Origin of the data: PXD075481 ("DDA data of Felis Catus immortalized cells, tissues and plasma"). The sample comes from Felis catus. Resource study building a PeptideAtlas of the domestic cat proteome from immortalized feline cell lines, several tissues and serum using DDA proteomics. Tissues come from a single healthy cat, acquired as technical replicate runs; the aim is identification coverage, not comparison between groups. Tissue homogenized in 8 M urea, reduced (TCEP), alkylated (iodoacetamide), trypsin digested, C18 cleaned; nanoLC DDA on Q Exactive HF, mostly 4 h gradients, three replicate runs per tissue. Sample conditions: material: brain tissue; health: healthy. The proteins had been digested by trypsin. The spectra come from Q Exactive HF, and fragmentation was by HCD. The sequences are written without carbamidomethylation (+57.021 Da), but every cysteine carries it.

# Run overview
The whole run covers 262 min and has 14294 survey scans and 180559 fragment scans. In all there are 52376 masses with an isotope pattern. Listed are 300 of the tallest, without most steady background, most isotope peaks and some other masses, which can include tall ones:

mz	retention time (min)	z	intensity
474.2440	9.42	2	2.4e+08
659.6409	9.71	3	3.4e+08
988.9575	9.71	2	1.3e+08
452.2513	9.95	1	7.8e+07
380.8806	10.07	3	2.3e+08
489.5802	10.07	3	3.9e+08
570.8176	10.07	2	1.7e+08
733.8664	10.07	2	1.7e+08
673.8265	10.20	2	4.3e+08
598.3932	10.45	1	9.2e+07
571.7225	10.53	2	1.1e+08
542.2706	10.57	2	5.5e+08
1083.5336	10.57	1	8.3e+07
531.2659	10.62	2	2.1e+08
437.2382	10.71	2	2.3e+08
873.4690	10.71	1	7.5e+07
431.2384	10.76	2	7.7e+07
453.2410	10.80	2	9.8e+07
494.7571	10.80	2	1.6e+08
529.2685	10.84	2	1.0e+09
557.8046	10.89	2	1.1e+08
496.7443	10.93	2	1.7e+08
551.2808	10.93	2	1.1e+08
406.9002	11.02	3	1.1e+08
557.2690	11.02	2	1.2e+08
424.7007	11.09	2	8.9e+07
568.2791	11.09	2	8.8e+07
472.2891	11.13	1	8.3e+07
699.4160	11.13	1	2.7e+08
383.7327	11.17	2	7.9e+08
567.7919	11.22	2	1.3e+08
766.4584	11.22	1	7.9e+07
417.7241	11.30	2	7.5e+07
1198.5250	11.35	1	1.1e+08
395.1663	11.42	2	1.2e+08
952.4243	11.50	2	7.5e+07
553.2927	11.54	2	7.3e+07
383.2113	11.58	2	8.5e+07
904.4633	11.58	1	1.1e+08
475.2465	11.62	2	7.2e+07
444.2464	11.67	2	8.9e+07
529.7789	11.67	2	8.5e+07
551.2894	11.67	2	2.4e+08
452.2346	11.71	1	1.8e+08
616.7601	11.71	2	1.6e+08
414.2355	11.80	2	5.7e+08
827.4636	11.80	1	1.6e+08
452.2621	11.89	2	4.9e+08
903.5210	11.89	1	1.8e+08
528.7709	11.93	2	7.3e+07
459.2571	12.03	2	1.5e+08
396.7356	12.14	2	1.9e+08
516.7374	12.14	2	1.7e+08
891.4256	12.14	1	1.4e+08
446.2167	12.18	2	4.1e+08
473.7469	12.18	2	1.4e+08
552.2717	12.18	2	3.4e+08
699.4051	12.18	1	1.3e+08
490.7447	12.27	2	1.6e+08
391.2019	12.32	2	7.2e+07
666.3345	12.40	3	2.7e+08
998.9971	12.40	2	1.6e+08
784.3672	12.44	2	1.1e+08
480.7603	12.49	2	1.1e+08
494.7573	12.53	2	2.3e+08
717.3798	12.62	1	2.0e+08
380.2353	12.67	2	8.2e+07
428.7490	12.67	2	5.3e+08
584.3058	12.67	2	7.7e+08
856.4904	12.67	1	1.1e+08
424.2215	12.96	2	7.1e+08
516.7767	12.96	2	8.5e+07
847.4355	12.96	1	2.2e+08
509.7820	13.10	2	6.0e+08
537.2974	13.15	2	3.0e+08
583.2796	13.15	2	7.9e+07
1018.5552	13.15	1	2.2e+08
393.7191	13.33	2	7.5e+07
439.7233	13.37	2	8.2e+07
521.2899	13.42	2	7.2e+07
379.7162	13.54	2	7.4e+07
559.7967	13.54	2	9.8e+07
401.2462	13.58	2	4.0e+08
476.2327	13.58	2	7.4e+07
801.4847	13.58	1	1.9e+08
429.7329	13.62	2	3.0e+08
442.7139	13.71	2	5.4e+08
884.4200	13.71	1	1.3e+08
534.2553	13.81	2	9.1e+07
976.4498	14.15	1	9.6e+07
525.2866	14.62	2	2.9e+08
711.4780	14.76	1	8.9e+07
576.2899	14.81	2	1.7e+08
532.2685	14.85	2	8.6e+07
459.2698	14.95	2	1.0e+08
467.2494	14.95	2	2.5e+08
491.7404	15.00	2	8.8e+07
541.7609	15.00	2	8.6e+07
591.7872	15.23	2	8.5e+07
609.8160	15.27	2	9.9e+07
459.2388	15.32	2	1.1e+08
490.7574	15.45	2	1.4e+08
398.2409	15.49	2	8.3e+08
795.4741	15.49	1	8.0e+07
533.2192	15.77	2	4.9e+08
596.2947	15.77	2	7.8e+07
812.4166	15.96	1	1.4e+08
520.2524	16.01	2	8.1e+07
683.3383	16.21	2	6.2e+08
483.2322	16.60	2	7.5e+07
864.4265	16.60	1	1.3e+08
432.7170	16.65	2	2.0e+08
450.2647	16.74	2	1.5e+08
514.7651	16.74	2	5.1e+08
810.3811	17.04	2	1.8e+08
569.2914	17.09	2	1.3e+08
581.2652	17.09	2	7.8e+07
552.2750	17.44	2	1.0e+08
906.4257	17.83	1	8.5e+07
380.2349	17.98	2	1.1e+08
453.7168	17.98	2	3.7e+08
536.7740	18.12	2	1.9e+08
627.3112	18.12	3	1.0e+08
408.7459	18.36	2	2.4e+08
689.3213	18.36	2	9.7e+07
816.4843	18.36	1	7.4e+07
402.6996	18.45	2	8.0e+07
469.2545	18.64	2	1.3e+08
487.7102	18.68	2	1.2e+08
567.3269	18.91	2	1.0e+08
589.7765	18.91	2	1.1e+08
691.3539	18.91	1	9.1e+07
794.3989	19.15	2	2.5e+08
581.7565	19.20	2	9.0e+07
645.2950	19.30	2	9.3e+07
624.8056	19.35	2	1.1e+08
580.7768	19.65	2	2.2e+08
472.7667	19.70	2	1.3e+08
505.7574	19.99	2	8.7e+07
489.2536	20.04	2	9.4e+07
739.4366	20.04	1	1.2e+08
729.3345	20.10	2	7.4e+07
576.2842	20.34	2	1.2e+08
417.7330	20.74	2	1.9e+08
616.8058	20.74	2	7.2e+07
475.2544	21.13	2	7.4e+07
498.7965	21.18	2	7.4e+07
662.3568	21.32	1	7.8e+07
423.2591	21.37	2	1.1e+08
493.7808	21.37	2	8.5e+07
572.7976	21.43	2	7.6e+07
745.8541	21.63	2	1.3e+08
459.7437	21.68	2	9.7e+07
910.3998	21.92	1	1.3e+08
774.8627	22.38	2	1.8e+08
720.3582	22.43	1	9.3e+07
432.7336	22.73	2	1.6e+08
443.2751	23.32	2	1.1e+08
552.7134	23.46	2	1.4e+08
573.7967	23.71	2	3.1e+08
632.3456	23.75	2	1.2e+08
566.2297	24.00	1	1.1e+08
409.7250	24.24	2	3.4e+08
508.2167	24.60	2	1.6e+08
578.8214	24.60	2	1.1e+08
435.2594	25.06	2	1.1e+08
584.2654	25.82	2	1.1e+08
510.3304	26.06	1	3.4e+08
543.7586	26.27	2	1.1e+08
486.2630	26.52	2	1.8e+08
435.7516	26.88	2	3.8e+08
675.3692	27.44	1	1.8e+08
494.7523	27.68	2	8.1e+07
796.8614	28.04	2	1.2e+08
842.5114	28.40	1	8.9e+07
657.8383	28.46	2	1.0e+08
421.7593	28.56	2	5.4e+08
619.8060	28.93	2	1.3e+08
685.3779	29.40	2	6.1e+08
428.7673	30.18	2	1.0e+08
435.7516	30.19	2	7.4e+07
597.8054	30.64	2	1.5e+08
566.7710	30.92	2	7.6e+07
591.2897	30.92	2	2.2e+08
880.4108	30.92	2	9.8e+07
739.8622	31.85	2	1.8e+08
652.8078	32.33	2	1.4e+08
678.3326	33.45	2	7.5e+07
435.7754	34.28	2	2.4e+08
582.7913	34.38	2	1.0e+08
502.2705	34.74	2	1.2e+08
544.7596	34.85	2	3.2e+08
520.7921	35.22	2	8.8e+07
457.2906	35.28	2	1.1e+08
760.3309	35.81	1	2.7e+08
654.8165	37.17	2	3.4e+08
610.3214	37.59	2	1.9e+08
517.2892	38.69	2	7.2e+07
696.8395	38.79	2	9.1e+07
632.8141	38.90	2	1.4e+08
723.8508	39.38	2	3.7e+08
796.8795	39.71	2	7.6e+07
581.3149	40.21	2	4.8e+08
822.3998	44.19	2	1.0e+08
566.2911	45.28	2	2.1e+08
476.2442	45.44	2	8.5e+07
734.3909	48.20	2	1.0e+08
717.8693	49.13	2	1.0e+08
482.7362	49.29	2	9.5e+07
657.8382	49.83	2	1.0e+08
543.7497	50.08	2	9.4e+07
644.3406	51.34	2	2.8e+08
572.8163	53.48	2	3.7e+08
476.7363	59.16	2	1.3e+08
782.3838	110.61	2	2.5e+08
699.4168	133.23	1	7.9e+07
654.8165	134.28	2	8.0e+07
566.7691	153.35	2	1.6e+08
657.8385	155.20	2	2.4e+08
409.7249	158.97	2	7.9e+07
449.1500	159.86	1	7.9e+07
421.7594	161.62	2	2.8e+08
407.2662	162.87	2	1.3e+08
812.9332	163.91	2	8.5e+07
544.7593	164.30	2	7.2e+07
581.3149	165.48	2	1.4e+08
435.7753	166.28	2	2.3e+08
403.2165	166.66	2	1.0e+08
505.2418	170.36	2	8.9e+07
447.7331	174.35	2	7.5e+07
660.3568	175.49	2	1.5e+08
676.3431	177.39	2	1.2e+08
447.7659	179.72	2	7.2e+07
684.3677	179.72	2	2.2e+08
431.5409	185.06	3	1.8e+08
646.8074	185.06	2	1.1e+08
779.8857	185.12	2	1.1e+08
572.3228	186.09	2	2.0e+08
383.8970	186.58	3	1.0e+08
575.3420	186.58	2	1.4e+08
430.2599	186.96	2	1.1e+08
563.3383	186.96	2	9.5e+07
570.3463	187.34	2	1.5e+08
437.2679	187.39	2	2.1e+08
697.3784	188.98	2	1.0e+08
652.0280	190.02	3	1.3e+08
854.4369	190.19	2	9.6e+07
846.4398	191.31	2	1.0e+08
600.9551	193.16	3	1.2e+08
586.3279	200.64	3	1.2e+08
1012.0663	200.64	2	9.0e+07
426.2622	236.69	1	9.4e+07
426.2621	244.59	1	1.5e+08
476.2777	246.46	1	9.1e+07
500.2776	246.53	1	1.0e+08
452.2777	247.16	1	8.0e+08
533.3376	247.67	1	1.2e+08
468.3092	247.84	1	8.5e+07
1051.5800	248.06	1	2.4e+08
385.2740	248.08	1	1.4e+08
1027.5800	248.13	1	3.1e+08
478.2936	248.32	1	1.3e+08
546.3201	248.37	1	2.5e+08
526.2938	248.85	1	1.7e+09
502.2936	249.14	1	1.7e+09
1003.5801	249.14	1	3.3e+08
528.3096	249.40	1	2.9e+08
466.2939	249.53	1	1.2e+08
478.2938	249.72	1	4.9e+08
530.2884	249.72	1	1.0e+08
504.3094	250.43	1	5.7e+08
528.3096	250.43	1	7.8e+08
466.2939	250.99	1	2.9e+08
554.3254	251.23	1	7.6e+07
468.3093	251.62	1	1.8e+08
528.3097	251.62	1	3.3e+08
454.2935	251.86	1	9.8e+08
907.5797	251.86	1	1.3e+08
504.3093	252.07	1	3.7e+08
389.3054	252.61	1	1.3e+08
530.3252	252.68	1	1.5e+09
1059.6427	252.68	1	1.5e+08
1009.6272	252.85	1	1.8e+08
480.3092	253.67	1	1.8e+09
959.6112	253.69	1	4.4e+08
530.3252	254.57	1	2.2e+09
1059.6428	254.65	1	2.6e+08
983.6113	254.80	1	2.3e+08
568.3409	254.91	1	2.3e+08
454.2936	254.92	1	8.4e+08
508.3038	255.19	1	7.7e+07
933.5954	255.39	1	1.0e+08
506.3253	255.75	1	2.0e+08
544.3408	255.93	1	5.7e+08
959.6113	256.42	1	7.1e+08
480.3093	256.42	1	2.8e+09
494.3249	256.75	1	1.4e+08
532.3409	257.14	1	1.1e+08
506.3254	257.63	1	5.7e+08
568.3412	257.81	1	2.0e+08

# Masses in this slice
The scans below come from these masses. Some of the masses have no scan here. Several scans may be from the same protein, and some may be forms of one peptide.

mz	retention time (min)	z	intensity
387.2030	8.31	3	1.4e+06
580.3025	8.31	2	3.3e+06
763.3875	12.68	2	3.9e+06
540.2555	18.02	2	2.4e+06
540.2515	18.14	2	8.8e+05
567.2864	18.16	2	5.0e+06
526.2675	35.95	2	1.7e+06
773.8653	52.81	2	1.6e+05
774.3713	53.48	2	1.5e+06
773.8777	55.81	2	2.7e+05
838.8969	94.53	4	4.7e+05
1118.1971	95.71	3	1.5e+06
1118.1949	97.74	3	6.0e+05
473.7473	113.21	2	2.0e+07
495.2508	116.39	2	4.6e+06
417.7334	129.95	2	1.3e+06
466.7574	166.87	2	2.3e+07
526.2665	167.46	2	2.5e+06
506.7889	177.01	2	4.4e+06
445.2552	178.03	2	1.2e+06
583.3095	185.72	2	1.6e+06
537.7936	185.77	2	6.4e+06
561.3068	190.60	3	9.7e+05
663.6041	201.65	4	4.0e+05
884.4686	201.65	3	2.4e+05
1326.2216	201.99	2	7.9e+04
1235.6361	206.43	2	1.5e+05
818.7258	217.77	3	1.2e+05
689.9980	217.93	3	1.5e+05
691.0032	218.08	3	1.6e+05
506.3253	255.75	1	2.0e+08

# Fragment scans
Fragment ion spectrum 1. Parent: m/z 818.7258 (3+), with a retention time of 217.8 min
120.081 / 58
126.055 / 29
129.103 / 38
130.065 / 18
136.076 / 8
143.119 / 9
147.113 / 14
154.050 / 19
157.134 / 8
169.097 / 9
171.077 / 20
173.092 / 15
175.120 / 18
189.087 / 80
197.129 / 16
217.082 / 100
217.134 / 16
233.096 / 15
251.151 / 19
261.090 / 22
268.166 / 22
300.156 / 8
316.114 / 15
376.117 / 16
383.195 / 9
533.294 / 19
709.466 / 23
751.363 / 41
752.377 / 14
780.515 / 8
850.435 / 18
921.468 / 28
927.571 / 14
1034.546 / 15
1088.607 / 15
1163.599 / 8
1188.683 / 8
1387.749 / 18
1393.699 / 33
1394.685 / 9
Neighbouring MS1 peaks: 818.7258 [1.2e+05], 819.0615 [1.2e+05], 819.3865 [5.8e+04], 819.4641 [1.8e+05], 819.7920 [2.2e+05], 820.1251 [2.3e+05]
Fragment matches: [(147.113, "y1"), (533.294, "y4"), (751.363, "y6"), (850.435, "y7"), (921.468, "y8"), (1034.546, "y9"), (1163.599, "y10"), (1393.699, "y12"), (217.082, "b2"), (129.103, "y1-H2O"), (189.087, "a2"), (173.092, "internal-TA"), (233.096, "internal-EM-CO"), (261.090, "internal-EM"), (300.156, "internal-DAL"), (316.114, "internal-EDA"), (376.117, "internal-MED")]
First choice: SEMEDALTAITEELAVSMKEEK
P(correct): 90%

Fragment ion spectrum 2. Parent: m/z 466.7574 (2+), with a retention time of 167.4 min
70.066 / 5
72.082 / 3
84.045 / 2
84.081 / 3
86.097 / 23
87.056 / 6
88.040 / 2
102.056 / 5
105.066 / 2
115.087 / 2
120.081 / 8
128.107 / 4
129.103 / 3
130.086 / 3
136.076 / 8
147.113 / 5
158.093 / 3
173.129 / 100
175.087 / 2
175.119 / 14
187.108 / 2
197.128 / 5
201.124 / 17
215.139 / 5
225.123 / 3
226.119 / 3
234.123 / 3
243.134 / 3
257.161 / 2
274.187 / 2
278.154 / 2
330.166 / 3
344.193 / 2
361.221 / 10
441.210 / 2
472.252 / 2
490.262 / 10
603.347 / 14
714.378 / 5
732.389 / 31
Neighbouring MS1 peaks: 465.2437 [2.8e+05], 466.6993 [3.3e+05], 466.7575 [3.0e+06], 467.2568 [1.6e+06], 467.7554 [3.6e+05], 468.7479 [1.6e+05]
Fragment matches: [(175.119, "y1"), (274.187, "y2"), (361.221, "y3"), (490.262, "y4"), (603.347, "y5"), (732.389, "y6"), (201.124, "b2"), (330.166, "b3"), (158.093, "y1-NH3"), (257.161, "y2-NH3"), (344.193, "y3-NH3"), (472.252, "y4-H2O"), (714.378, "y6-H2O"), (173.129, "a2"), (187.108, "internal-SV"), (215.139, "internal-IE-CO"), (225.123, "internal-IE-H2O"), (243.134, "internal-IE"), (72.082, "imm. V"), (84.045, "imm. E-H2O"), (86.097, "imm. L/I"), (102.056, "imm. E")]
First choice: SIELESVR
P(correct): 99%

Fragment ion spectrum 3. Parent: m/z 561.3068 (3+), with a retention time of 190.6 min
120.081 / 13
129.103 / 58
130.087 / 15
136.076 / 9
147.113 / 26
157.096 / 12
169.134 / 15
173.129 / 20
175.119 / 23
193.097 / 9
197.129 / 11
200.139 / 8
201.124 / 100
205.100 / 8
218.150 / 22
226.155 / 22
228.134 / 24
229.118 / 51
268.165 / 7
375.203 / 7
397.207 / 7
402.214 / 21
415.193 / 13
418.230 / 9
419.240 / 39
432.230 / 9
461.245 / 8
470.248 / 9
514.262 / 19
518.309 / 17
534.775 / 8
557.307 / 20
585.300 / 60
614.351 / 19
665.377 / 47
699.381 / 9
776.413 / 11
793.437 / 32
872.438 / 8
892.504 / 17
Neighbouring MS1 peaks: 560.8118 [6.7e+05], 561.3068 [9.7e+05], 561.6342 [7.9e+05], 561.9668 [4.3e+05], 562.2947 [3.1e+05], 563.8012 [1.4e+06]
Fragment matches: [(147.113, "y1"), (218.150, "y2"), (418.230, "y4"), (614.351, "y6"), (872.438, "y8"), (415.193, "b3"), (514.262, "b4"), (585.300, "b5"), (470.248, "b8++"), (534.775, "b9++"), (129.103, "y1-H2O"), (130.087, "y1-NH3"), (200.139, "y2-H2O"), (201.124, "y2-NH3"), (461.245, "b8-H2O++"), (557.307, "a5"), (268.165, "internal-VAP"), (397.207, "internal-EVAP")]
First choice: REEVAPKEEPVAEAK
P(correct): 90%

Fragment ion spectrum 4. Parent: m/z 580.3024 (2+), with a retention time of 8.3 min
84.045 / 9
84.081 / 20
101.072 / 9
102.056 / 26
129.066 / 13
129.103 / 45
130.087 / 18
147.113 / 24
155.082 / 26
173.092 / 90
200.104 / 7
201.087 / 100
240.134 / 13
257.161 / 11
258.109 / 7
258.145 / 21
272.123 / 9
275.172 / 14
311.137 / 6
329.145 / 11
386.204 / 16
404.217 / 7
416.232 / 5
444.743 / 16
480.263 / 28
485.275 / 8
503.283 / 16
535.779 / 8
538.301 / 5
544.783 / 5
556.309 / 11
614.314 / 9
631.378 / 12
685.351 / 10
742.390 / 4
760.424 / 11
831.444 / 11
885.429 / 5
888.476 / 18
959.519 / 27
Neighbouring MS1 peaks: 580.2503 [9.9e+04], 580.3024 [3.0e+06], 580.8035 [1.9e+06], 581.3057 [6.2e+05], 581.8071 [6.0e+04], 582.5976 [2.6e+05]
Fragment matches: [(147.113, "y1"), (275.172, "y2"), (404.217, "y3"), (503.283, "y4"), (631.378, "y5"), (760.424, "y6"), (416.232, "y7++"), (888.476, "y8"), (444.743, "y8++"), (959.519, "y9"), (480.263, "y9++"), (544.783, "y10++"), (201.087, "b2"), (272.123, "b3"), (329.145, "b4"), (885.429, "b9"), (129.103, "y1-H2O"), (130.087, "y1-NH3"), (257.161, "y2-H2O"), (258.145, "y2-NH3"), (386.204, "y3-H2O"), (485.275, "y4-H2O"), (535.779, "y10-H2O++"), (311.137, "b4-H2O"), (173.092, "a2"), (129.066, "internal-AG"), (200.104, "internal-AGA"), (258.109, "internal-EQ"), (84.045, "imm. E-H2O"), (84.081, "imm. K-NH3"), (101.072, "imm. Q"), (102.056, "imm. E")]
First choice: AEAGAEKVEQK
P(correct): 99%

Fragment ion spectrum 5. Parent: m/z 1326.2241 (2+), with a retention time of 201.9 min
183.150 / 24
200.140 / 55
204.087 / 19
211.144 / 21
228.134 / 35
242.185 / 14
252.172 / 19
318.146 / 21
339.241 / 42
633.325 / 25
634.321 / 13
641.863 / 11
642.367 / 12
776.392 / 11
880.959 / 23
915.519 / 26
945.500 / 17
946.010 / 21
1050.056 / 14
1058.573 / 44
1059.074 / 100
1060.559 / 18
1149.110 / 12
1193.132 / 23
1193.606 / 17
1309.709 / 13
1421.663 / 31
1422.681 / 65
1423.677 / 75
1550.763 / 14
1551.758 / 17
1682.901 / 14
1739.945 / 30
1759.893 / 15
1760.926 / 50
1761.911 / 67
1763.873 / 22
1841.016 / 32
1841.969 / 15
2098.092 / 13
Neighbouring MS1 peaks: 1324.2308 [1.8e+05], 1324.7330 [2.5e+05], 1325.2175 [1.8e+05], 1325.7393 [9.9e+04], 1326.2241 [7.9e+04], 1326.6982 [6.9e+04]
Fragment matches: [(915.519, "y9"), (1309.709, "y12"), (1682.901, "y15"), (1739.945, "y16"), (1841.016, "y17"), (2098.092, "y20"), (318.146, "b3-H2O"), (1050.056, "b20-H2O++")]
First choice: FSTFAGSITGPLYTHRPPSVTISSK
P(correct): 90%

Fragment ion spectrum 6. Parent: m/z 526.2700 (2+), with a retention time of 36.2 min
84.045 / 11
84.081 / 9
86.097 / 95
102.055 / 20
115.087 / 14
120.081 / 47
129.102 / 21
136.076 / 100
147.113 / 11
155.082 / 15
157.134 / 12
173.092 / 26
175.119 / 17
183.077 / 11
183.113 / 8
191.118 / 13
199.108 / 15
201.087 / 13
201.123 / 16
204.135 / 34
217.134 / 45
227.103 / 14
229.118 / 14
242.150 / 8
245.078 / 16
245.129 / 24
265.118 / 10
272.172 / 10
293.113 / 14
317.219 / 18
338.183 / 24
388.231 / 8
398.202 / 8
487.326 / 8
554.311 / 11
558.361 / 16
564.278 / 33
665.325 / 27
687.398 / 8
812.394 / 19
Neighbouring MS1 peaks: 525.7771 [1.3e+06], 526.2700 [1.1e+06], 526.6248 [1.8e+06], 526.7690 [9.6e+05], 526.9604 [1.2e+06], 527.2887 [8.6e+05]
Fragment matches: [(175.119, "y1"), (338.183, "y2"), (564.278, "y4"), (665.325, "y5"), (812.394, "y6"), (115.087, "a2"), (84.045, "imm. E-H2O"), (102.055, "imm. E"), (120.081, "imm. F"), (136.076, "imm. Y")]
First choice: AAPFTPEYR
P(correct): 85%

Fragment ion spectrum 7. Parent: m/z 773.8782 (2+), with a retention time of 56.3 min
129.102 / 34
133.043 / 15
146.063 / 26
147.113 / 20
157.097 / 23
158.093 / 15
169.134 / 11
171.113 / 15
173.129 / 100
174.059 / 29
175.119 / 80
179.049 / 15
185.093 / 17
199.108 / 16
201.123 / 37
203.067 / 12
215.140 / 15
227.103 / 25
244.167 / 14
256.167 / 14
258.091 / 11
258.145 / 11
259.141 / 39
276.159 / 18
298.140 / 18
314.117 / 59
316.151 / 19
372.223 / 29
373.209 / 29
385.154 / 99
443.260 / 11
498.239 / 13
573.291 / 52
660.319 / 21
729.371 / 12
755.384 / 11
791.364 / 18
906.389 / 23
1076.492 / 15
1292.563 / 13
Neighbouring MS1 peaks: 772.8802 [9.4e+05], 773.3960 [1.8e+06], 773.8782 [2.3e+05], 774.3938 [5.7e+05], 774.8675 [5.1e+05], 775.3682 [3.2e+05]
Fragment matches: [(147.113, "y1"), (276.159, "y2"), (573.291, "y5"), (660.319, "y6"), (791.364, "y7"), (906.389, "y8"), (1076.492, "y10"), (157.097, "b2"), (256.167, "b3"), (258.145, "y2-H2O"), (129.102, "a2"), (298.140, "internal-PAE")]
First choice: GVVTNGLDMSPAEEK
P(correct): 99%

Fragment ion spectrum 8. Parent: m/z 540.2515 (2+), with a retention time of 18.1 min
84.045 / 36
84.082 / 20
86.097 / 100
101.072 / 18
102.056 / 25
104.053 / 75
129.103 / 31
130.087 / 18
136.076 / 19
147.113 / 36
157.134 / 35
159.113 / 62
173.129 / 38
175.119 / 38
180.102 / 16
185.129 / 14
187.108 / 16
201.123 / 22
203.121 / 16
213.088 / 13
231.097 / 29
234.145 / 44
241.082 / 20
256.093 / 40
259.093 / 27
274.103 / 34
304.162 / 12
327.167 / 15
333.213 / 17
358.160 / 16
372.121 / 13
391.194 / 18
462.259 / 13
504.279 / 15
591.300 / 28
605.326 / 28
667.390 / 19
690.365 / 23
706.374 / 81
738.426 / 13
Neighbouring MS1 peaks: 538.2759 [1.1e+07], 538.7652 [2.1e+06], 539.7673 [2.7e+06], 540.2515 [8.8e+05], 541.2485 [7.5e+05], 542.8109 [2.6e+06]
Fragment matches: [(147.113, "y1"), (234.145, "y2"), (333.213, "y3"), (462.259, "y4"), (591.300, "y5"), (690.365, "y6"), (259.093, "b2"), (129.103, "y1-H2O"), (130.087, "y1-NH3"), (241.082, "b2-H2O"), (372.121, "b3-H2O"), (102.056, "a1"), (231.097, "a2"), (358.160, "internal-VEE"), (84.045, "imm. E-H2O"), (84.082, "imm. K-NH3"), (104.053, "imm. M")]
First choice: EEMVEEVSK
P(correct): 99%
Looks chimeric with: GDTVTTLSER (2+), giving y1 175.119, b3 274.103, y2 304.162, y3 391.194, y4 504.279, y5 605.326, y6 706.374

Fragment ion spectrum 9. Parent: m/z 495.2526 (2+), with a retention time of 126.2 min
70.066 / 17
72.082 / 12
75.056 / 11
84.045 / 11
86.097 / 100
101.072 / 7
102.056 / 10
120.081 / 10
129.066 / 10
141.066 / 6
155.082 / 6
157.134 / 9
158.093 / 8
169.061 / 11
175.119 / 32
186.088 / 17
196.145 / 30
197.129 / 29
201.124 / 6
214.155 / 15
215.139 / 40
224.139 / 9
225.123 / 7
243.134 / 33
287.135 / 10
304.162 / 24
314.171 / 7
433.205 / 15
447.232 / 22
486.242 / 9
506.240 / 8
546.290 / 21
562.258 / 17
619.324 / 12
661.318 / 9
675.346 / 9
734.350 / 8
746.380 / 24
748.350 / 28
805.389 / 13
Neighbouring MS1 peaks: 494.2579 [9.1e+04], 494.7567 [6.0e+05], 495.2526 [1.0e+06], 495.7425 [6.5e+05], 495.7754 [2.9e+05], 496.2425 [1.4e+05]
Fragment matches: [(175.119, "y1"), (304.162, "y2"), (433.205, "y3"), (546.290, "y4"), (661.318, "y5"), (748.350, "y6"), (158.093, "y1-NH3"), (287.135, "y2-NH3"), (224.139, "b2-H2O"), (225.123, "b2-NH3"), (101.072, "a1"), (214.155, "a2"), (486.242, "prec-H2O++"), (201.124, "internal-LS"), (215.139, "internal-IE-CO"), (243.134, "internal-IE"), (84.045, "imm. E-H2O"), (86.097, "imm. L/I"), (102.056, "imm. E")]
First choice: QLSDIEER
P(correct): 99%
Looks chimeric with: GQADLMAER (2+), giving b2 186.088, y4 506.240, y5 619.324, y6 734.350, y7 805.389

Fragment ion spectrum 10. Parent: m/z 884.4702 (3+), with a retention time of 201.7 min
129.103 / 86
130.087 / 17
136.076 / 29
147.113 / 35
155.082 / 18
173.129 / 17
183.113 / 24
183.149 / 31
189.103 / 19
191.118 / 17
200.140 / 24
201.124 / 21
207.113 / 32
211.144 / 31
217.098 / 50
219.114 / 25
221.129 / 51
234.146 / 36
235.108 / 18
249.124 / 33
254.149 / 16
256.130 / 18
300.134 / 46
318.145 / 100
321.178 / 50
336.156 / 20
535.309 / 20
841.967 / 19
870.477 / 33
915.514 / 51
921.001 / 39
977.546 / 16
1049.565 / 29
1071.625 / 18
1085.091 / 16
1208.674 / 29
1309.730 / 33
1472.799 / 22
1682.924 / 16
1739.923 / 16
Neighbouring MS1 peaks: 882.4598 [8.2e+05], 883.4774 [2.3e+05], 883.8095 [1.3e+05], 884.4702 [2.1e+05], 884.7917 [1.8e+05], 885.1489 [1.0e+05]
The same neutral mass as scan 5, in a different charge state and at about the same time. The peaks in common include scan 5's y9, y12 and y15.
Fragment matches: [(147.113, "y1"), (234.146, "y2"), (321.178, "y3"), (535.309, "y5"), (915.514, "y9"), (1071.625, "y10"), (1208.674, "y11"), (1309.730, "y12"), (1472.799, "y13"), (1682.924, "y15"), (841.967, "y15++"), (870.477, "y16++"), (921.001, "y17++"), (977.546, "y18++"), (1049.565, "y20++"), (1085.091, "y21++"), (235.108, "b2"), (336.156, "b3"), (129.103, "y1-H2O"), (130.087, "y1-NH3"), (217.098, "b2-H2O"), (318.145, "b3-H2O"), (207.113, "a2"), (155.082, "internal-GP"), (173.129, "internal-SI-CO"), (183.113, "internal-SI-H2O"), (183.149, "internal-PL-CO"), (191.118, "internal-FA-CO"), (201.124, "internal-SI"), (211.144, "internal-PL"), (219.114, "internal-FA"), (221.129, "internal-TF-CO"), (249.124, "internal-TF"), (256.130, "internal-TGP"), (136.076, "imm. Y")]
First choice: FSTFAGSITGPLYTHRPPSVTISSK
P(correct): 99%

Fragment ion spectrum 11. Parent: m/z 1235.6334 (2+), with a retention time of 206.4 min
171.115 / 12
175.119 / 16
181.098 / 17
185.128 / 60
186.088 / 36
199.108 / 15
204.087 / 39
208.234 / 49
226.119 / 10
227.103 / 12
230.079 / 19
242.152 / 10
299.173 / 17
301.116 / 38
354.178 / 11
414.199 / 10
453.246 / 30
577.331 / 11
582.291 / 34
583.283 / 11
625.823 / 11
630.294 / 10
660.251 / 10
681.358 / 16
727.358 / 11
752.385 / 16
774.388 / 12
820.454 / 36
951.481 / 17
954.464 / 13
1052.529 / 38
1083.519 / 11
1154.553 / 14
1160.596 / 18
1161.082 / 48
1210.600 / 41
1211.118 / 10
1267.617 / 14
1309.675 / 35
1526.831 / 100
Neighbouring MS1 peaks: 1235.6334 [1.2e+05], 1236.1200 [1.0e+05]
Fragment matches: no ion series assigned
First choice: unknown

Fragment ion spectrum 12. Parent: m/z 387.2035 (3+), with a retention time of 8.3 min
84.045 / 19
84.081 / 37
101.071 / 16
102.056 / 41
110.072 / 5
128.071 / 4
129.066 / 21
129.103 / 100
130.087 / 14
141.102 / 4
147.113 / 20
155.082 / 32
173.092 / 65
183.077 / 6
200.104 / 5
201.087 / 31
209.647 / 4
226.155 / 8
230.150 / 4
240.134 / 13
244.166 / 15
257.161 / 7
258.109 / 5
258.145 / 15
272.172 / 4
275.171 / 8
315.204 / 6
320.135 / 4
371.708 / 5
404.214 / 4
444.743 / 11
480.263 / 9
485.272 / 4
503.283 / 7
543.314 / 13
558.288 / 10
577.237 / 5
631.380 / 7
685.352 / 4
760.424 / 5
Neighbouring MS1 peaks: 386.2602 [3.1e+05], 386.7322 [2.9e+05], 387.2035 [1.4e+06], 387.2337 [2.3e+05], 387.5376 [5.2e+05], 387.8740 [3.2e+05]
Same neutral mass as scan 4, in a different charge state and at about the same time. The peaks in common include scan 4's y1, y2, y3, y4, y5, y6, y8++ and y9++.
Fragment matches: [(147.113, "y1"), (275.171, "y2"), (404.214, "y3"), (503.283, "y4"), (631.380, "y5"), (760.424, "y6"), (444.743, "y8++"), (480.263, "y9++"), (201.087, "b2"), (129.103, "y1-H2O"), (130.087, "y1-NH3"), (257.161, "y2-H2O"), (258.145, "y2-NH3"), (485.272, "y4-H2O"), (371.708, "y6-H2O++"), (183.077, "b2-H2O"), (173.092, "a2"), (200.104, "internal-AGA"), (258.109, "internal-EAG"), (84.045, "imm. E-H2O"), (84.081, "imm. K-NH3"), (101.071, "imm. Q"), (102.056, "imm. E")]
First choice: AEAGAEKVEQK
P(correct): 99%

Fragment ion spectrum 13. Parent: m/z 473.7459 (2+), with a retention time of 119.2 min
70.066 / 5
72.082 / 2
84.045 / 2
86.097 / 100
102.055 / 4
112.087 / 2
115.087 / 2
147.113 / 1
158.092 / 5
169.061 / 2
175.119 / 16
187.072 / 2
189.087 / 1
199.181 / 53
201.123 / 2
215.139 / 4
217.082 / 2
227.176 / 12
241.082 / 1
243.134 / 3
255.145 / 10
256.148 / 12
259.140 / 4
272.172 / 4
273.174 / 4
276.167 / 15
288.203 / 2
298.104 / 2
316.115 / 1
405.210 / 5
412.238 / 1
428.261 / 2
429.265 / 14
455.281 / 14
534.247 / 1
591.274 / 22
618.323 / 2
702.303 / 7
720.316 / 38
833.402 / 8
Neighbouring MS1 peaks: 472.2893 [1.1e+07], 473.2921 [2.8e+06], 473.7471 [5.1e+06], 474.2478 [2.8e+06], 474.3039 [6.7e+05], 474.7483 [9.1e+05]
Fragment matches: [(175.119, "y1"), (276.167, "y2"), (405.210, "y3"), (534.247, "y4"), (591.274, "y5"), (720.316, "y6"), (833.402, "y7"), (227.176, "b2"), (158.092, "y1-NH3"), (259.140, "y2-NH3"), (702.303, "y6-H2O"), (199.181, "a2"), (169.061, "internal-EG-H2O"), (187.072, "internal-EG"), (215.139, "internal-LE-CO"), (243.134, "internal-LE"), (298.104, "internal-EGE-H2O"), (316.115, "internal-EGE"), (84.045, "imm. E-H2O"), (86.097, "imm. L/I"), (102.055, "imm. E"), (112.087, "imm. R-NH3")]
First choice: LLEGEETR
P(correct): 99%

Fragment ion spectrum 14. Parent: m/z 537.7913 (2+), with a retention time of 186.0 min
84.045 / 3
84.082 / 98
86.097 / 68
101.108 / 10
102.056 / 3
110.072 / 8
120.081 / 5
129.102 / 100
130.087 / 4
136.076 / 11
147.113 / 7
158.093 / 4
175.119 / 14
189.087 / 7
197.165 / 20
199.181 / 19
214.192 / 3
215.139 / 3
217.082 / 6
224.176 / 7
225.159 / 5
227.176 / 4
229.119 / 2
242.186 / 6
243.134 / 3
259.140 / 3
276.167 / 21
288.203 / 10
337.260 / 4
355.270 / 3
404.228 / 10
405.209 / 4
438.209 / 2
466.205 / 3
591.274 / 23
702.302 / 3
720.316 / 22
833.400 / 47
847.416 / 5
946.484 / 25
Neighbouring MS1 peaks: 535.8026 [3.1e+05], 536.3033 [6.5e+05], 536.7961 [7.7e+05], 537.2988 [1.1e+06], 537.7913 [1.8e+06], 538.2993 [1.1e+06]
Compared with scan 13, this peptide measures about 128.09 Da heavier. Recurring here: that scan's y1, y2, y3, y5, y6 and y7. Moved by the same mass: that scan's b2 to 355.270 (b3 here).
Fragment matches: [(175.119, "y1"), (276.167, "y2"), (405.209, "y3"), (591.274, "y5"), (720.316, "y6"), (833.400, "y7"), (946.484, "y8"), (242.186, "b2"), (355.270, "b3"), (158.093, "y1-NH3"), (259.140, "y2-NH3"), (702.302, "y6-H2O"), (224.176, "b2-H2O"), (225.159, "b2-NH3"), (337.260, "b3-H2O"), (101.108, "a1"), (214.192, "a2"), (199.181, "internal-LL-CO"), (215.139, "internal-LE-CO"), (227.176, "internal-LL"), (243.134, "internal-LE"), (84.045, "imm. E-H2O"), (84.082, "imm. K-NH3"), (86.097, "imm. L/I"), (102.056, "imm. E")]
First choice: KLLEGEETR
P(correct): 99%

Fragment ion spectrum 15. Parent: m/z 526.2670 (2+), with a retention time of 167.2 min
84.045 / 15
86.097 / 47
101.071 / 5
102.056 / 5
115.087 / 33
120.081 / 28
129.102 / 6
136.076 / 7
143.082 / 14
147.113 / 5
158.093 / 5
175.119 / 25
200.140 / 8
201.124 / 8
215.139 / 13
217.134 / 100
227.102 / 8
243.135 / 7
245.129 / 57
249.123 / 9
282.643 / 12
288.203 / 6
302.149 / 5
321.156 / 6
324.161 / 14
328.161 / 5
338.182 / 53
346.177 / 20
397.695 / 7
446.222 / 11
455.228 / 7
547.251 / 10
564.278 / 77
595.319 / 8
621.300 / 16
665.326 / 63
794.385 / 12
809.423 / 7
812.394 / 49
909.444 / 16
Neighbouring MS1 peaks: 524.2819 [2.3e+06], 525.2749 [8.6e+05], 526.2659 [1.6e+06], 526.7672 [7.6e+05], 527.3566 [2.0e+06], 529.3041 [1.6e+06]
The same precursor as scan 6, but 131 min later. Recurring here: scan 6's y1, y2, y4, y5 and y6.
Fragment matches: [(175.119, "y1"), (338.182, "y2"), (564.278, "y4"), (282.643, "y4++"), (665.326, "y5"), (812.394, "y6"), (909.444, "y7"), (455.228, "y7++"), (143.082, "b2"), (158.093, "y1-NH3"), (321.156, "y2-NH3"), (547.251, "y4-NH3"), (324.161, "y5-H2O++"), (794.385, "y6-H2O"), (397.695, "y6-H2O++"), (446.222, "y7-H2O++"), (115.087, "a2"), (217.134, "internal-PF-CO"), (227.102, "internal-PE"), (245.129, "internal-PF"), (249.123, "internal-FT"), (346.177, "internal-PFT"), (84.045, "imm. E-H2O"), (102.056, "imm. E"), (120.081, "imm. F"), (136.076, "imm. Y")]
First choice: AAPFTPEYR
P(correct): 98%

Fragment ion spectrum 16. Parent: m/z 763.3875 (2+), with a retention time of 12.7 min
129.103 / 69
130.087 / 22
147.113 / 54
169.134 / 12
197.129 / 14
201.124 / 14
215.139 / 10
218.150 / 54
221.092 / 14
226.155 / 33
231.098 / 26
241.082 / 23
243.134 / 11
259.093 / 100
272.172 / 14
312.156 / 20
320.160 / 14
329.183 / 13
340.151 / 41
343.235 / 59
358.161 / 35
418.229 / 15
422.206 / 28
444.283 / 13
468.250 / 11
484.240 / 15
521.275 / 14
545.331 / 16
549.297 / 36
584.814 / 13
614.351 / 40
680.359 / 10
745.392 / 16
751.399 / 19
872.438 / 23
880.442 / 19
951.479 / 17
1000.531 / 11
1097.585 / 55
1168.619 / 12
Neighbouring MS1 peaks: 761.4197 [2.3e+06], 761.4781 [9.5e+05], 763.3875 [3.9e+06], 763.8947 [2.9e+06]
Against scan 3, the neutral mass is about 156.14 Da lighter. Recurring here: that scan's y1, y2, y4, y6 and y8.
Fragment matches: [(147.113, "y1"), (218.150, "y2"), (418.229, "y4"), (614.351, "y6"), (872.438, "y8"), (1000.531, "y9"), (1097.585, "y10"), (549.297, "y10++"), (1168.619, "y11"), (584.814, "y11++"), (259.093, "b2"), (358.161, "b3"), (129.103, "y1-H2O"), (130.087, "y1-NH3"), (201.124, "y2-NH3"), (329.183, "y3-H2O"), (241.082, "b2-H2O"), (340.151, "b3-H2O"), (231.098, "a2"), (169.134, "internal-PV-CO"), (197.129, "internal-PV"), (226.155, "internal-PK"), (484.240, "internal-PKEE"), (680.359, "internal-PKEEPV")]
First choice: EEVAPKEEPVAEAK
P(correct): 99%

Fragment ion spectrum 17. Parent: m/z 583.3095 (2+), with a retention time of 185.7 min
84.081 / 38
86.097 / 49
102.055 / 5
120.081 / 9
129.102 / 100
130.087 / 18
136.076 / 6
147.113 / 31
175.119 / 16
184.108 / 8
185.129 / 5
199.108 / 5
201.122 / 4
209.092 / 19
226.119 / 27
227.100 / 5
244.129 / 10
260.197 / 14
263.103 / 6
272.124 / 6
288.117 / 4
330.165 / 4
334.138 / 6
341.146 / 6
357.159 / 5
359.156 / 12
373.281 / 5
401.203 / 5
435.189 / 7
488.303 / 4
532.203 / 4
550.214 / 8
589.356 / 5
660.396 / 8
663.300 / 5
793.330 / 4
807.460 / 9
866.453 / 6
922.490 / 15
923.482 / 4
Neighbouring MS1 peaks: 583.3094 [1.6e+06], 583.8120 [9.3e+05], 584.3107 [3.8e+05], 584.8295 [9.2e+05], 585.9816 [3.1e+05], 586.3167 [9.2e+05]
Fragment matches: [(147.113, "y1"), (260.197, "y2"), (373.281, "y3"), (488.303, "y4"), (589.356, "y5"), (660.396, "y6"), (807.460, "y7"), (922.490, "y8"), (244.129, "b2"), (359.156, "b3"), (793.330, "b7"), (129.102, "y1-H2O"), (130.087, "y1-NH3"), (226.119, "b2-H2O"), (227.100, "b2-NH3"), (341.146, "b3-H2O"), (263.103, "internal-DF"), (288.117, "internal-ATD"), (330.165, "internal-TDI"), (334.138, "internal-DFA"), (401.203, "internal-ATDI"), (435.189, "internal-DFAT"), (84.081, "imm. K-NH3"), (86.097, "imm. L/I"), (120.081, "imm. F")]
First choice: DKDFATDIIK
P(correct): 99%

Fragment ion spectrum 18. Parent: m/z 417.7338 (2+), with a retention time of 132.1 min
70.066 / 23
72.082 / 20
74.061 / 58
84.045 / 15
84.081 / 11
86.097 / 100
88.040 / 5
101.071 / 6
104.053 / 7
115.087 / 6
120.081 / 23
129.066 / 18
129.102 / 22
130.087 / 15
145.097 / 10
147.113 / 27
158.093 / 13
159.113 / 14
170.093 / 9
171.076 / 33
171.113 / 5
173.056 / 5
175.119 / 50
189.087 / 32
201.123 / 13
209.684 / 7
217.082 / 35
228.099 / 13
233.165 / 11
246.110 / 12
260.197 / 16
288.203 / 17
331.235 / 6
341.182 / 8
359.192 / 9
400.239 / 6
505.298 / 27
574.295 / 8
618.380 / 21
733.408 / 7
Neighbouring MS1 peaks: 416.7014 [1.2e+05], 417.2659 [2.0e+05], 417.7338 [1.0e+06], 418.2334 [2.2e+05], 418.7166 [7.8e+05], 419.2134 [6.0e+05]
Fragment matches: [(147.113, "y1"), (260.197, "y2"), (331.235, "y3"), (505.298, "y5"), (618.380, "y6"), (733.408, "y7"), (217.082, "b2"), (129.102, "y1-H2O"), (130.087, "y1-NH3"), (201.123, "y4-NH3++"), (74.061, "a1"), (189.087, "a2"), (228.099, "internal-SSA-H2O"), (246.110, "internal-SSA"), (359.192, "internal-ISSA"), (84.081, "imm. K-NH3"), (86.097, "imm. L/I"), (88.040, "imm. D")]
First choice: TDISSALK
P(correct): 99%

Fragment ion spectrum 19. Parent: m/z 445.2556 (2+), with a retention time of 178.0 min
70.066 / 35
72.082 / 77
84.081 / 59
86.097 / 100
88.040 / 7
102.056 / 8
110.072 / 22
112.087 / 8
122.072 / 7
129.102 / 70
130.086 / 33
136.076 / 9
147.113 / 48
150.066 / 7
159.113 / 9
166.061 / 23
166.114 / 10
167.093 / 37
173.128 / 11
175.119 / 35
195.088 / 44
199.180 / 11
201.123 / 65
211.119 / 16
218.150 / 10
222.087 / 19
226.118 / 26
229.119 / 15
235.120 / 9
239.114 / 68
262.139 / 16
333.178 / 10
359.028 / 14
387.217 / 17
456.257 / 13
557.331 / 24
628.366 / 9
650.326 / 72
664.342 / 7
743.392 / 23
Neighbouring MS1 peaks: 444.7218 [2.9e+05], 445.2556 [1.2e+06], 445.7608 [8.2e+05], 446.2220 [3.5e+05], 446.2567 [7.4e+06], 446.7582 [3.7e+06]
Fragment matches: [(147.113, "y1"), (218.150, "y2"), (333.178, "y3"), (557.331, "b5"), (743.392, "b7"), (129.102, "y1-H2O"), (130.086, "y1-NH3"), (201.123, "y2-NH3"), (159.113, "a2"), (72.082, "imm. V"), (84.081, "imm. K-NH3"), (86.097, "imm. L/I"), (88.040, "imm. D"), (102.056, "imm. E")]
First choice: VSLEKDAK
P(correct): 60%
Close rivals: SKDLLADK 5%

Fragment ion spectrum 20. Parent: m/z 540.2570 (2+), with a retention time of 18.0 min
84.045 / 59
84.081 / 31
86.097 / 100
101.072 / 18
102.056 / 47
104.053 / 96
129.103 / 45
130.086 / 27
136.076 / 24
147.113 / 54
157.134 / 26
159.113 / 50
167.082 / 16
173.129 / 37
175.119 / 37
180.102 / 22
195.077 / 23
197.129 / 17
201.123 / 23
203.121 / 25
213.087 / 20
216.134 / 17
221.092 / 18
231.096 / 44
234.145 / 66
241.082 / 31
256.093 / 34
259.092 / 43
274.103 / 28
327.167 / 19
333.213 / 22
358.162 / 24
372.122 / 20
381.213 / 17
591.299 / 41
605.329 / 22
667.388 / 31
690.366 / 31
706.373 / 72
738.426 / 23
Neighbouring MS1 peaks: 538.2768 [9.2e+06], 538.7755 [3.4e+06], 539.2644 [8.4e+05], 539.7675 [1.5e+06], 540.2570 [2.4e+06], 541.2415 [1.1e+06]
Same precursor as scan 8 and at about the same time. Recurring here: scan 8's b2, y1, y2, y3, y5 and y6.
Fragment matches: [(147.113, "y1"), (234.145, "y2"), (333.213, "y3"), (591.299, "y5"), (690.366, "y6"), (259.092, "b2"), (129.103, "y1-H2O"), (130.086, "y1-NH3"), (216.134, "y2-H2O"), (241.082, "b2-H2O"), (372.122, "b3-H2O"), (102.056, "a1"), (231.096, "a2"), (358.162, "internal-VEE"), (84.045, "imm. E-H2O"), (84.081, "imm. K-NH3"), (104.053, "imm. M")]
First choice: EEMVEEVSK
P(correct): 99%

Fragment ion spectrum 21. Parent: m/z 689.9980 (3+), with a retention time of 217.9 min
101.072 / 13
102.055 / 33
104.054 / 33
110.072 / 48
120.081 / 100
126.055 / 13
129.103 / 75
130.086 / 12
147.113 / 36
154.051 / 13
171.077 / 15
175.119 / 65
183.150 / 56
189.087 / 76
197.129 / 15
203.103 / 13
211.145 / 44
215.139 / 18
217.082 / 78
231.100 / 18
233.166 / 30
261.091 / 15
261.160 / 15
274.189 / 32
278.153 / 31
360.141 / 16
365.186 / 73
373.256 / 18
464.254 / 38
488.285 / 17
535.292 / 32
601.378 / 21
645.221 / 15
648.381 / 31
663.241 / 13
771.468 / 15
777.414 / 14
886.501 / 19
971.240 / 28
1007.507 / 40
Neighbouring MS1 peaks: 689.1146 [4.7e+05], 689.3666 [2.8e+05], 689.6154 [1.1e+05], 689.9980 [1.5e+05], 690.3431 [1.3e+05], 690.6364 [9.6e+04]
Relative to scan 1, the neutral mass is about 386.18 Da lighter. The peaks in common include scan 1's b2 and y1. Moved by the same mass: scan 1's y6 to 365.186 (y3 here), y7 to 464.254 (y4 here), y8 to 535.292 (y5 here), y10 to 777.414 (y7 here), y12 to 1007.507 (y9 here).
Fragment matches: [(147.113, "y1"), (278.153, "y2"), (365.186, "y3"), (464.254, "y4"), (535.292, "y5"), (648.381, "y6"), (777.414, "y7"), (1007.507, "y9"), (217.082, "b2"), (129.103, "y1-H2O"), (130.086, "y1-NH3"), (645.221, "b6-H2O"), (189.087, "a2"), (197.129, "internal-LT-H2O"), (203.103, "internal-TE-CO"), (215.139, "internal-LT"), (231.100, "internal-TE"), (261.091, "internal-EM"), (360.141, "internal-TEE"), (102.055, "imm. E"), (104.054, "imm. M")]
First choice: SEMEDALTAITEELAVSMK
P(correct): 99%

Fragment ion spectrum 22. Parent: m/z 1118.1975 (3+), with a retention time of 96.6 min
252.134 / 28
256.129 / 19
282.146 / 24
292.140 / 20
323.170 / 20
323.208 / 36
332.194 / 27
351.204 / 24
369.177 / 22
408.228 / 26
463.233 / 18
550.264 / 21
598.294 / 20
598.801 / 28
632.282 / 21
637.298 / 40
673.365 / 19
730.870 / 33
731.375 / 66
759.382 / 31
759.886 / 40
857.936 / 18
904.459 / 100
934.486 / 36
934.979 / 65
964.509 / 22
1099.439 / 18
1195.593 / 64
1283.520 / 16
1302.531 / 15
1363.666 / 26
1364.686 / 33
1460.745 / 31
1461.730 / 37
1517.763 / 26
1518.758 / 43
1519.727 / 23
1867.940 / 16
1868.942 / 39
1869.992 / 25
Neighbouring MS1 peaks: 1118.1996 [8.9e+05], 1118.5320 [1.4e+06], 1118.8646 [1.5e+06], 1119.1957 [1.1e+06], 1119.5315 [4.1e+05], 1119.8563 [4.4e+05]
Fragment matches: [(332.194, "y3"), (463.233, "y4"), (550.264, "y5"), (637.298, "y6"), (904.459, "y9"), (1195.593, "y12"), (598.294, "y12++"), (1363.666, "y14"), (1460.745, "y15"), (730.870, "y15++"), (1517.763, "y16"), (759.382, "y16++"), (1867.940, "y20"), (934.486, "y20++"), (282.146, "b3"), (369.177, "b4"), (252.134, "internal-PGP"), (256.129, "internal-APS"), (292.140, "internal-PGH"), (323.170, "internal-GPPA"), (351.204, "internal-PGPV"), (408.228, "internal-PGPVG"), (598.801, "y12++ iso1"), (759.886, "y16++ iso1"), (1518.758, "y16 iso1")]
First choice: (+42.01)-AAPSPSGGGGGSGGGSGSGTPGPVGPPAPGHPAVSSMQGK
P(correct): 90%

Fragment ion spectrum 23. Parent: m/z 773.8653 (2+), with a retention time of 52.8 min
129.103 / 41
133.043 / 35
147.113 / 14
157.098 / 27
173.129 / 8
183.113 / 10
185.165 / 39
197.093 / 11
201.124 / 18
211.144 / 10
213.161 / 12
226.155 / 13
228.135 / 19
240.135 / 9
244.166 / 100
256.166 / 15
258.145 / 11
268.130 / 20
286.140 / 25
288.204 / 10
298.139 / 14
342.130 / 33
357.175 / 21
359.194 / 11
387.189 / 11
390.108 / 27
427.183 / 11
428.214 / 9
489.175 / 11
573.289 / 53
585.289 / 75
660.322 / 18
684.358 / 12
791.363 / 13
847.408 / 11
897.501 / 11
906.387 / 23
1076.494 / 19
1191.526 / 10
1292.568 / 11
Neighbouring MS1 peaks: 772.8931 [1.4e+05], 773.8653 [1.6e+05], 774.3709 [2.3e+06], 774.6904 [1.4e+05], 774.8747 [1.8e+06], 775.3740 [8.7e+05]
Same precursor as scan 7, but 3 min earlier. Shared peaks include that scan's b2, b3, y1, y5, y6, y7, y8 and y10.
Fragment matches: [(147.113, "y1"), (573.289, "y5"), (660.322, "y6"), (791.363, "y7"), (906.387, "y8"), (1076.494, "y10"), (157.098, "b2"), (256.166, "b3"), (258.145, "y2-H2O"), (387.189, "y3-H2O"), (129.103, "a2"), (286.140, "internal-GLD"), (298.139, "internal-PAE"), (427.183, "internal-PAEE")]
First choice: GVVTNGLDMSPAEEK
P(correct): 90%

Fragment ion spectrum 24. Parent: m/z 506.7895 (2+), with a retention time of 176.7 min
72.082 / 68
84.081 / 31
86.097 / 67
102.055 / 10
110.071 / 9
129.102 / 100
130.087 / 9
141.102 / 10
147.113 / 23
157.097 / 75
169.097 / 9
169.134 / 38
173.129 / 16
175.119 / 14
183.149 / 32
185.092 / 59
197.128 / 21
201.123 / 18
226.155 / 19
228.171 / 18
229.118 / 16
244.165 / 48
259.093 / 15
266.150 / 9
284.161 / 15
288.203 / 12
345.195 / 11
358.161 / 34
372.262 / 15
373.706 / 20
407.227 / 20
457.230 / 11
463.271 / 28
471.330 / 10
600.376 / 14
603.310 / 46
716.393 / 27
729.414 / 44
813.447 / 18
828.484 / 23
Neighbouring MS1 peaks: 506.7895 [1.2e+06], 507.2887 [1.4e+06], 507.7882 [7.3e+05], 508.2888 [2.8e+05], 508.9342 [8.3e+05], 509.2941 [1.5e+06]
Fragment matches: [(147.113, "y1"), (244.165, "y2"), (372.262, "y3"), (471.330, "y4"), (600.376, "y5"), (729.414, "y6"), (828.484, "y7"), (463.271, "y8++"), (185.092, "b2"), (284.161, "b3"), (129.102, "y1-H2O"), (130.087, "y1-NH3"), (226.155, "y2-H2O"), (266.150, "b3-H2O"), (157.097, "a2"), (169.134, "internal-PV-CO"), (197.128, "internal-PV"), (201.123, "internal-VE-CO"), (228.171, "internal-VK"), (229.118, "internal-VE"), (259.093, "internal-EE"), (358.161, "internal-VEE"), (457.230, "internal-VEEV"), (72.082, "imm. V"), (84.081, "imm. K-NH3"), (102.055, "imm. E")]
First choice: SPVEEVKPK
P(correct): 99%

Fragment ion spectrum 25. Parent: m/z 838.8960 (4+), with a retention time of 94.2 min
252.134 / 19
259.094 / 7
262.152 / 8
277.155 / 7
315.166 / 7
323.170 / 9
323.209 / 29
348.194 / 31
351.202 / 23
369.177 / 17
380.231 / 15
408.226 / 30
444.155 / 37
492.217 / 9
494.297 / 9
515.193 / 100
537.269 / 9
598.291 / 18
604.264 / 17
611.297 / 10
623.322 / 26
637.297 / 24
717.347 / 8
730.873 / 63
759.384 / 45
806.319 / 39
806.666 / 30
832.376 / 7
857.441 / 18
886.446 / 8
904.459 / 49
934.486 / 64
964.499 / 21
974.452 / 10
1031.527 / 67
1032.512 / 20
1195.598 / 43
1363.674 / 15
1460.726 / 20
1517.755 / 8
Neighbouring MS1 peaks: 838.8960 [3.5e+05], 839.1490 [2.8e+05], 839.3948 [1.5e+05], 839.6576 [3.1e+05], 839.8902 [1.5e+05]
Same neutral mass as scan 22, at another charge, but 2 min earlier. Recurring here: that scan's y12, y12++, y14, y15, y15++, y16, y16++ and y20++.
Fragment matches: [(637.297, "y6"), (904.459, "y9"), (1195.598, "y12"), (598.291, "y12++"), (1363.674, "y14"), (1460.726, "y15"), (730.873, "y15++"), (1517.755, "y16"), (759.384, "y16++"), (857.441, "y18++"), (934.486, "y20++"), (623.322, "y20+++"), (369.177, "b4"), (315.166, "y3-NH3"), (886.446, "y9-H2O"), (252.134, "internal-PGP"), (323.170, "internal-GPPA"), (351.202, "internal-PGPV"), (408.226, "internal-PGPVG")]
First choice: (+42.01)-AAPSPSGGGGGSGGGSGSGTPGPVGPPAPGHPAVSSMQGK
P(correct): 60%

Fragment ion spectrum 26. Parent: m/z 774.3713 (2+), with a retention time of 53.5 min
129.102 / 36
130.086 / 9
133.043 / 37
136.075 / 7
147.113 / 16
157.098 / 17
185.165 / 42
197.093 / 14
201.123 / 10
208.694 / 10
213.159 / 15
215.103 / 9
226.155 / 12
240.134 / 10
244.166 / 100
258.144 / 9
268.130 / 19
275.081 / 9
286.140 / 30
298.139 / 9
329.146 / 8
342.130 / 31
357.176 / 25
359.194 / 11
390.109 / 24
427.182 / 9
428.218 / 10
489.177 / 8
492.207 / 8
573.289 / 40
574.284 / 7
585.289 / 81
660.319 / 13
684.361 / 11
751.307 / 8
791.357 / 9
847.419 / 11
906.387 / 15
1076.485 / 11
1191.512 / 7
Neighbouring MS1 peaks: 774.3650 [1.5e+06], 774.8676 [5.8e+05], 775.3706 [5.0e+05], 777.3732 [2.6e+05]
Against scan 7, this peptide measures about 0.99 Da heavier. The peaks in common include scan 7's b2, y1, y5, y6, y7, y8 and y10.
Fragment matches: [(147.113, "y1"), (573.289, "y5"), (660.319, "y6"), (791.357, "y7"), (906.387, "y8"), (1076.485, "y10"), (1191.512, "y11"), (157.098, "b2"), (130.086, "y1-NH3"), (258.144, "y2-H2O"), (129.102, "a2"), (286.140, "internal-N(+0.98)GL"), (298.139, "internal-PAE"), (427.182, "internal-PAEE")]
First choice: GVVTN(+0.98)GLDMSPAEEK
P(correct): 98%

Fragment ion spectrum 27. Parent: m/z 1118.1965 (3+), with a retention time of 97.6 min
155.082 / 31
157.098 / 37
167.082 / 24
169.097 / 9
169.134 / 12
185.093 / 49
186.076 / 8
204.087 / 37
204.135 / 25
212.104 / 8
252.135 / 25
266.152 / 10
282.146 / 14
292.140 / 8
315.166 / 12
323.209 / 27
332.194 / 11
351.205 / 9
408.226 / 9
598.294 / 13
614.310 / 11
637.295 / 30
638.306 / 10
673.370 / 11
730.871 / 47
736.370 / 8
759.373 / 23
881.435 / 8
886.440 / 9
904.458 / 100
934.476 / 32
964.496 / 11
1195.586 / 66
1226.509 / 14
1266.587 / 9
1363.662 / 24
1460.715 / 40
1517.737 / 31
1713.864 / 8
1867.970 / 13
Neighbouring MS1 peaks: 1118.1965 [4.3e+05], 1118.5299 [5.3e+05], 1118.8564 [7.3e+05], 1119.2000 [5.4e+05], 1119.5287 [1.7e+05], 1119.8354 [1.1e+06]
Same precursor as scan 22. Shared peaks include scan 22's y12++, y14, y15, y15++, y16, y16++, y20 and y20++.
Fragment matches: [(204.135, "y2"), (332.194, "y3"), (637.295, "y6"), (736.370, "y7"), (904.458, "y9"), (1195.586, "y12"), (598.294, "y12++"), (1363.662, "y14"), (1460.715, "y15"), (730.871, "y15++"), (1517.737, "y16"), (759.373, "y16++"), (1713.864, "y18"), (1867.970, "y20"), (934.476, "y20++"), (185.093, "b2"), (282.146, "b3"), (315.166, "y3-NH3"), (886.440, "y9-H2O"), (167.082, "b2-H2O"), (157.098, "a2"), (155.082, "internal-PG"), (169.097, "internal-AP"), (252.135, "internal-PGP"), (266.152, "internal-PPA"), (292.140, "internal-PGH"), (351.205, "internal-PGPV"), (408.226, "internal-PGPVG")]
First choice: (+42.01)-AAPSPSGGGGGSGGGSGSGTPGPVGPPAPGHPAVSSMQGK
P(correct): 90%

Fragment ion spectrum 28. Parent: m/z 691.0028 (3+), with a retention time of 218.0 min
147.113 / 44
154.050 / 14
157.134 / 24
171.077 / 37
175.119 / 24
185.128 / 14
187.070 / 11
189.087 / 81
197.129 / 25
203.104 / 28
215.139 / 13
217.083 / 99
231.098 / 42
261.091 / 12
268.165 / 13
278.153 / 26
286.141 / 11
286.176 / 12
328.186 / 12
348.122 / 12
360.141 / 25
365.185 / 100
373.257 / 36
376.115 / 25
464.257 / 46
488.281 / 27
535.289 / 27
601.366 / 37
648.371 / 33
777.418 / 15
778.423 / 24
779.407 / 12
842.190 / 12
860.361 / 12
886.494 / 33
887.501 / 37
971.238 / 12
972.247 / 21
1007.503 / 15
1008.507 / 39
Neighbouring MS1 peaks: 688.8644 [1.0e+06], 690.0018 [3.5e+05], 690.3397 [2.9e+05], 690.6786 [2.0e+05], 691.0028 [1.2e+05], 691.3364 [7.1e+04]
Fragment matches: [(147.113, "y1"), (278.153, "y2"), (365.185, "y3"), (464.257, "y4"), (535.289, "y5"), (648.371, "y6"), (777.418, "y7"), (1007.503, "y9"), (217.083, "b2"), (348.122, "b3"), (189.087, "a2"), (157.134, "internal-AL-CO"), (185.128, "internal-AL"), (187.070, "internal-DA"), (197.129, "internal-LT-H2O"), (203.104, "internal-TE-CO"), (215.139, "internal-LT"), (231.098, "internal-TE"), (261.091, "internal-EM"), (268.165, "internal-ALT-H2O"), (286.176, "internal-ALT"), (360.141, "internal-TEE"), (376.115, "internal-MED"), (778.423, "y7 iso1"), (1008.507, "y9 iso1")]
First choice: SEMEDALTAITEELAVSMK isolated at M+3
P(correct): 99%

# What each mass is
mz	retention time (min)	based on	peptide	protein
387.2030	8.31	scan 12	AEAGAEKVEQK	NEFM
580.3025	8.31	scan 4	AEAGAEKVEQK	NEFM
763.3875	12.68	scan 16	EEVAPKEEPVAEAK	NEFM
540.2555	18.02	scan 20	EEMVEEVSK	NEFM
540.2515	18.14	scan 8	EEMVEEVSK	NEFM
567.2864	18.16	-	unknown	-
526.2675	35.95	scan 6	AAPFTPEYR	PPA1
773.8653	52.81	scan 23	GVVTNGLDMSPAEEK	NEFM
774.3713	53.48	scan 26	GVVTN(+0.98)GLDMSPAEEK	NEFM
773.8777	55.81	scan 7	GVVTNGLDMSPAEEK	NEFM
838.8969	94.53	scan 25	(+42.01)-AAPSPSGGGGGSGGGSGSGTPGPVGPPAPGHPAVSSMQGK (uncertain)	MAP2K4, if the peptide is right
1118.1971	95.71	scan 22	(+42.01)-AAPSPSGGGGGSGGGSGSGTPGPVGPPAPGHPAVSSMQGK	MAP2K4
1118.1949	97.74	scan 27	(+42.01)-AAPSPSGGGGGSGGGSGSGTPGPVGPPAPGHPAVSSMQGK	MAP2K4
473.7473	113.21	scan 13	LLEGEETR	NEFM
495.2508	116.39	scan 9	QLSDIEER	NEFM
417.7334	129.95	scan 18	TDISSALK	NEFM
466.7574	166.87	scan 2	SIELESVR	NEFM
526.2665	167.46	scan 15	AAPFTPEYR	PPA1
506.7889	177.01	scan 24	SPVEEVKPK	NEFM
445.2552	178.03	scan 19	VSLEKDAK (uncertain)	NEFM, if the peptide is right
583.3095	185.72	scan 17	DKDFATDIIK	PPA1
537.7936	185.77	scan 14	KLLEGEETR	NEFM
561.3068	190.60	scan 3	REEVAPKEEPVAEAK	NEFM
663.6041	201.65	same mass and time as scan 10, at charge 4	FSTFAGSITGPLYTHRPPSVTISSK	NEFM
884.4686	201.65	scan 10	FSTFAGSITGPLYTHRPPSVTISSK	NEFM
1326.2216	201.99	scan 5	FSTFAGSITGPLYTHRPPSVTISSK	NEFM
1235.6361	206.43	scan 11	unknown	-
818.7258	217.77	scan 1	SEMEDALTAITEELAVSMKEEK	NEFM
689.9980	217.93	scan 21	SEMEDALTAITEELAVSMK	NEFM
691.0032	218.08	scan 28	SEMEDALTAITEELAVSMK isolated at M+3	NEFM
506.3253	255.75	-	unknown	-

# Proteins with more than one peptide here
- Scans 1, 2, 3, 4, 5, 7, 8, 9, 10, 12, 13, 14, 16, 18, 20, 21, 23, 24, 26 and 28: 14 peptides of Neurofilament medium polypeptide (NEFM, A0ABI7YX24). These scans cover residues 264-271, 328-335, 344-351, 403-436, 468-489, 595-609, 623-642, 687-695 and 773-787 of its 861 residues. Scan 19 may belong here too.
- Scans 6, 15 and 17: 2 peptides of inorganic diphosphatase (PPA1, A0ABI7YW96). These scans cover residues 10-18 and 212-221 of its 289 residues.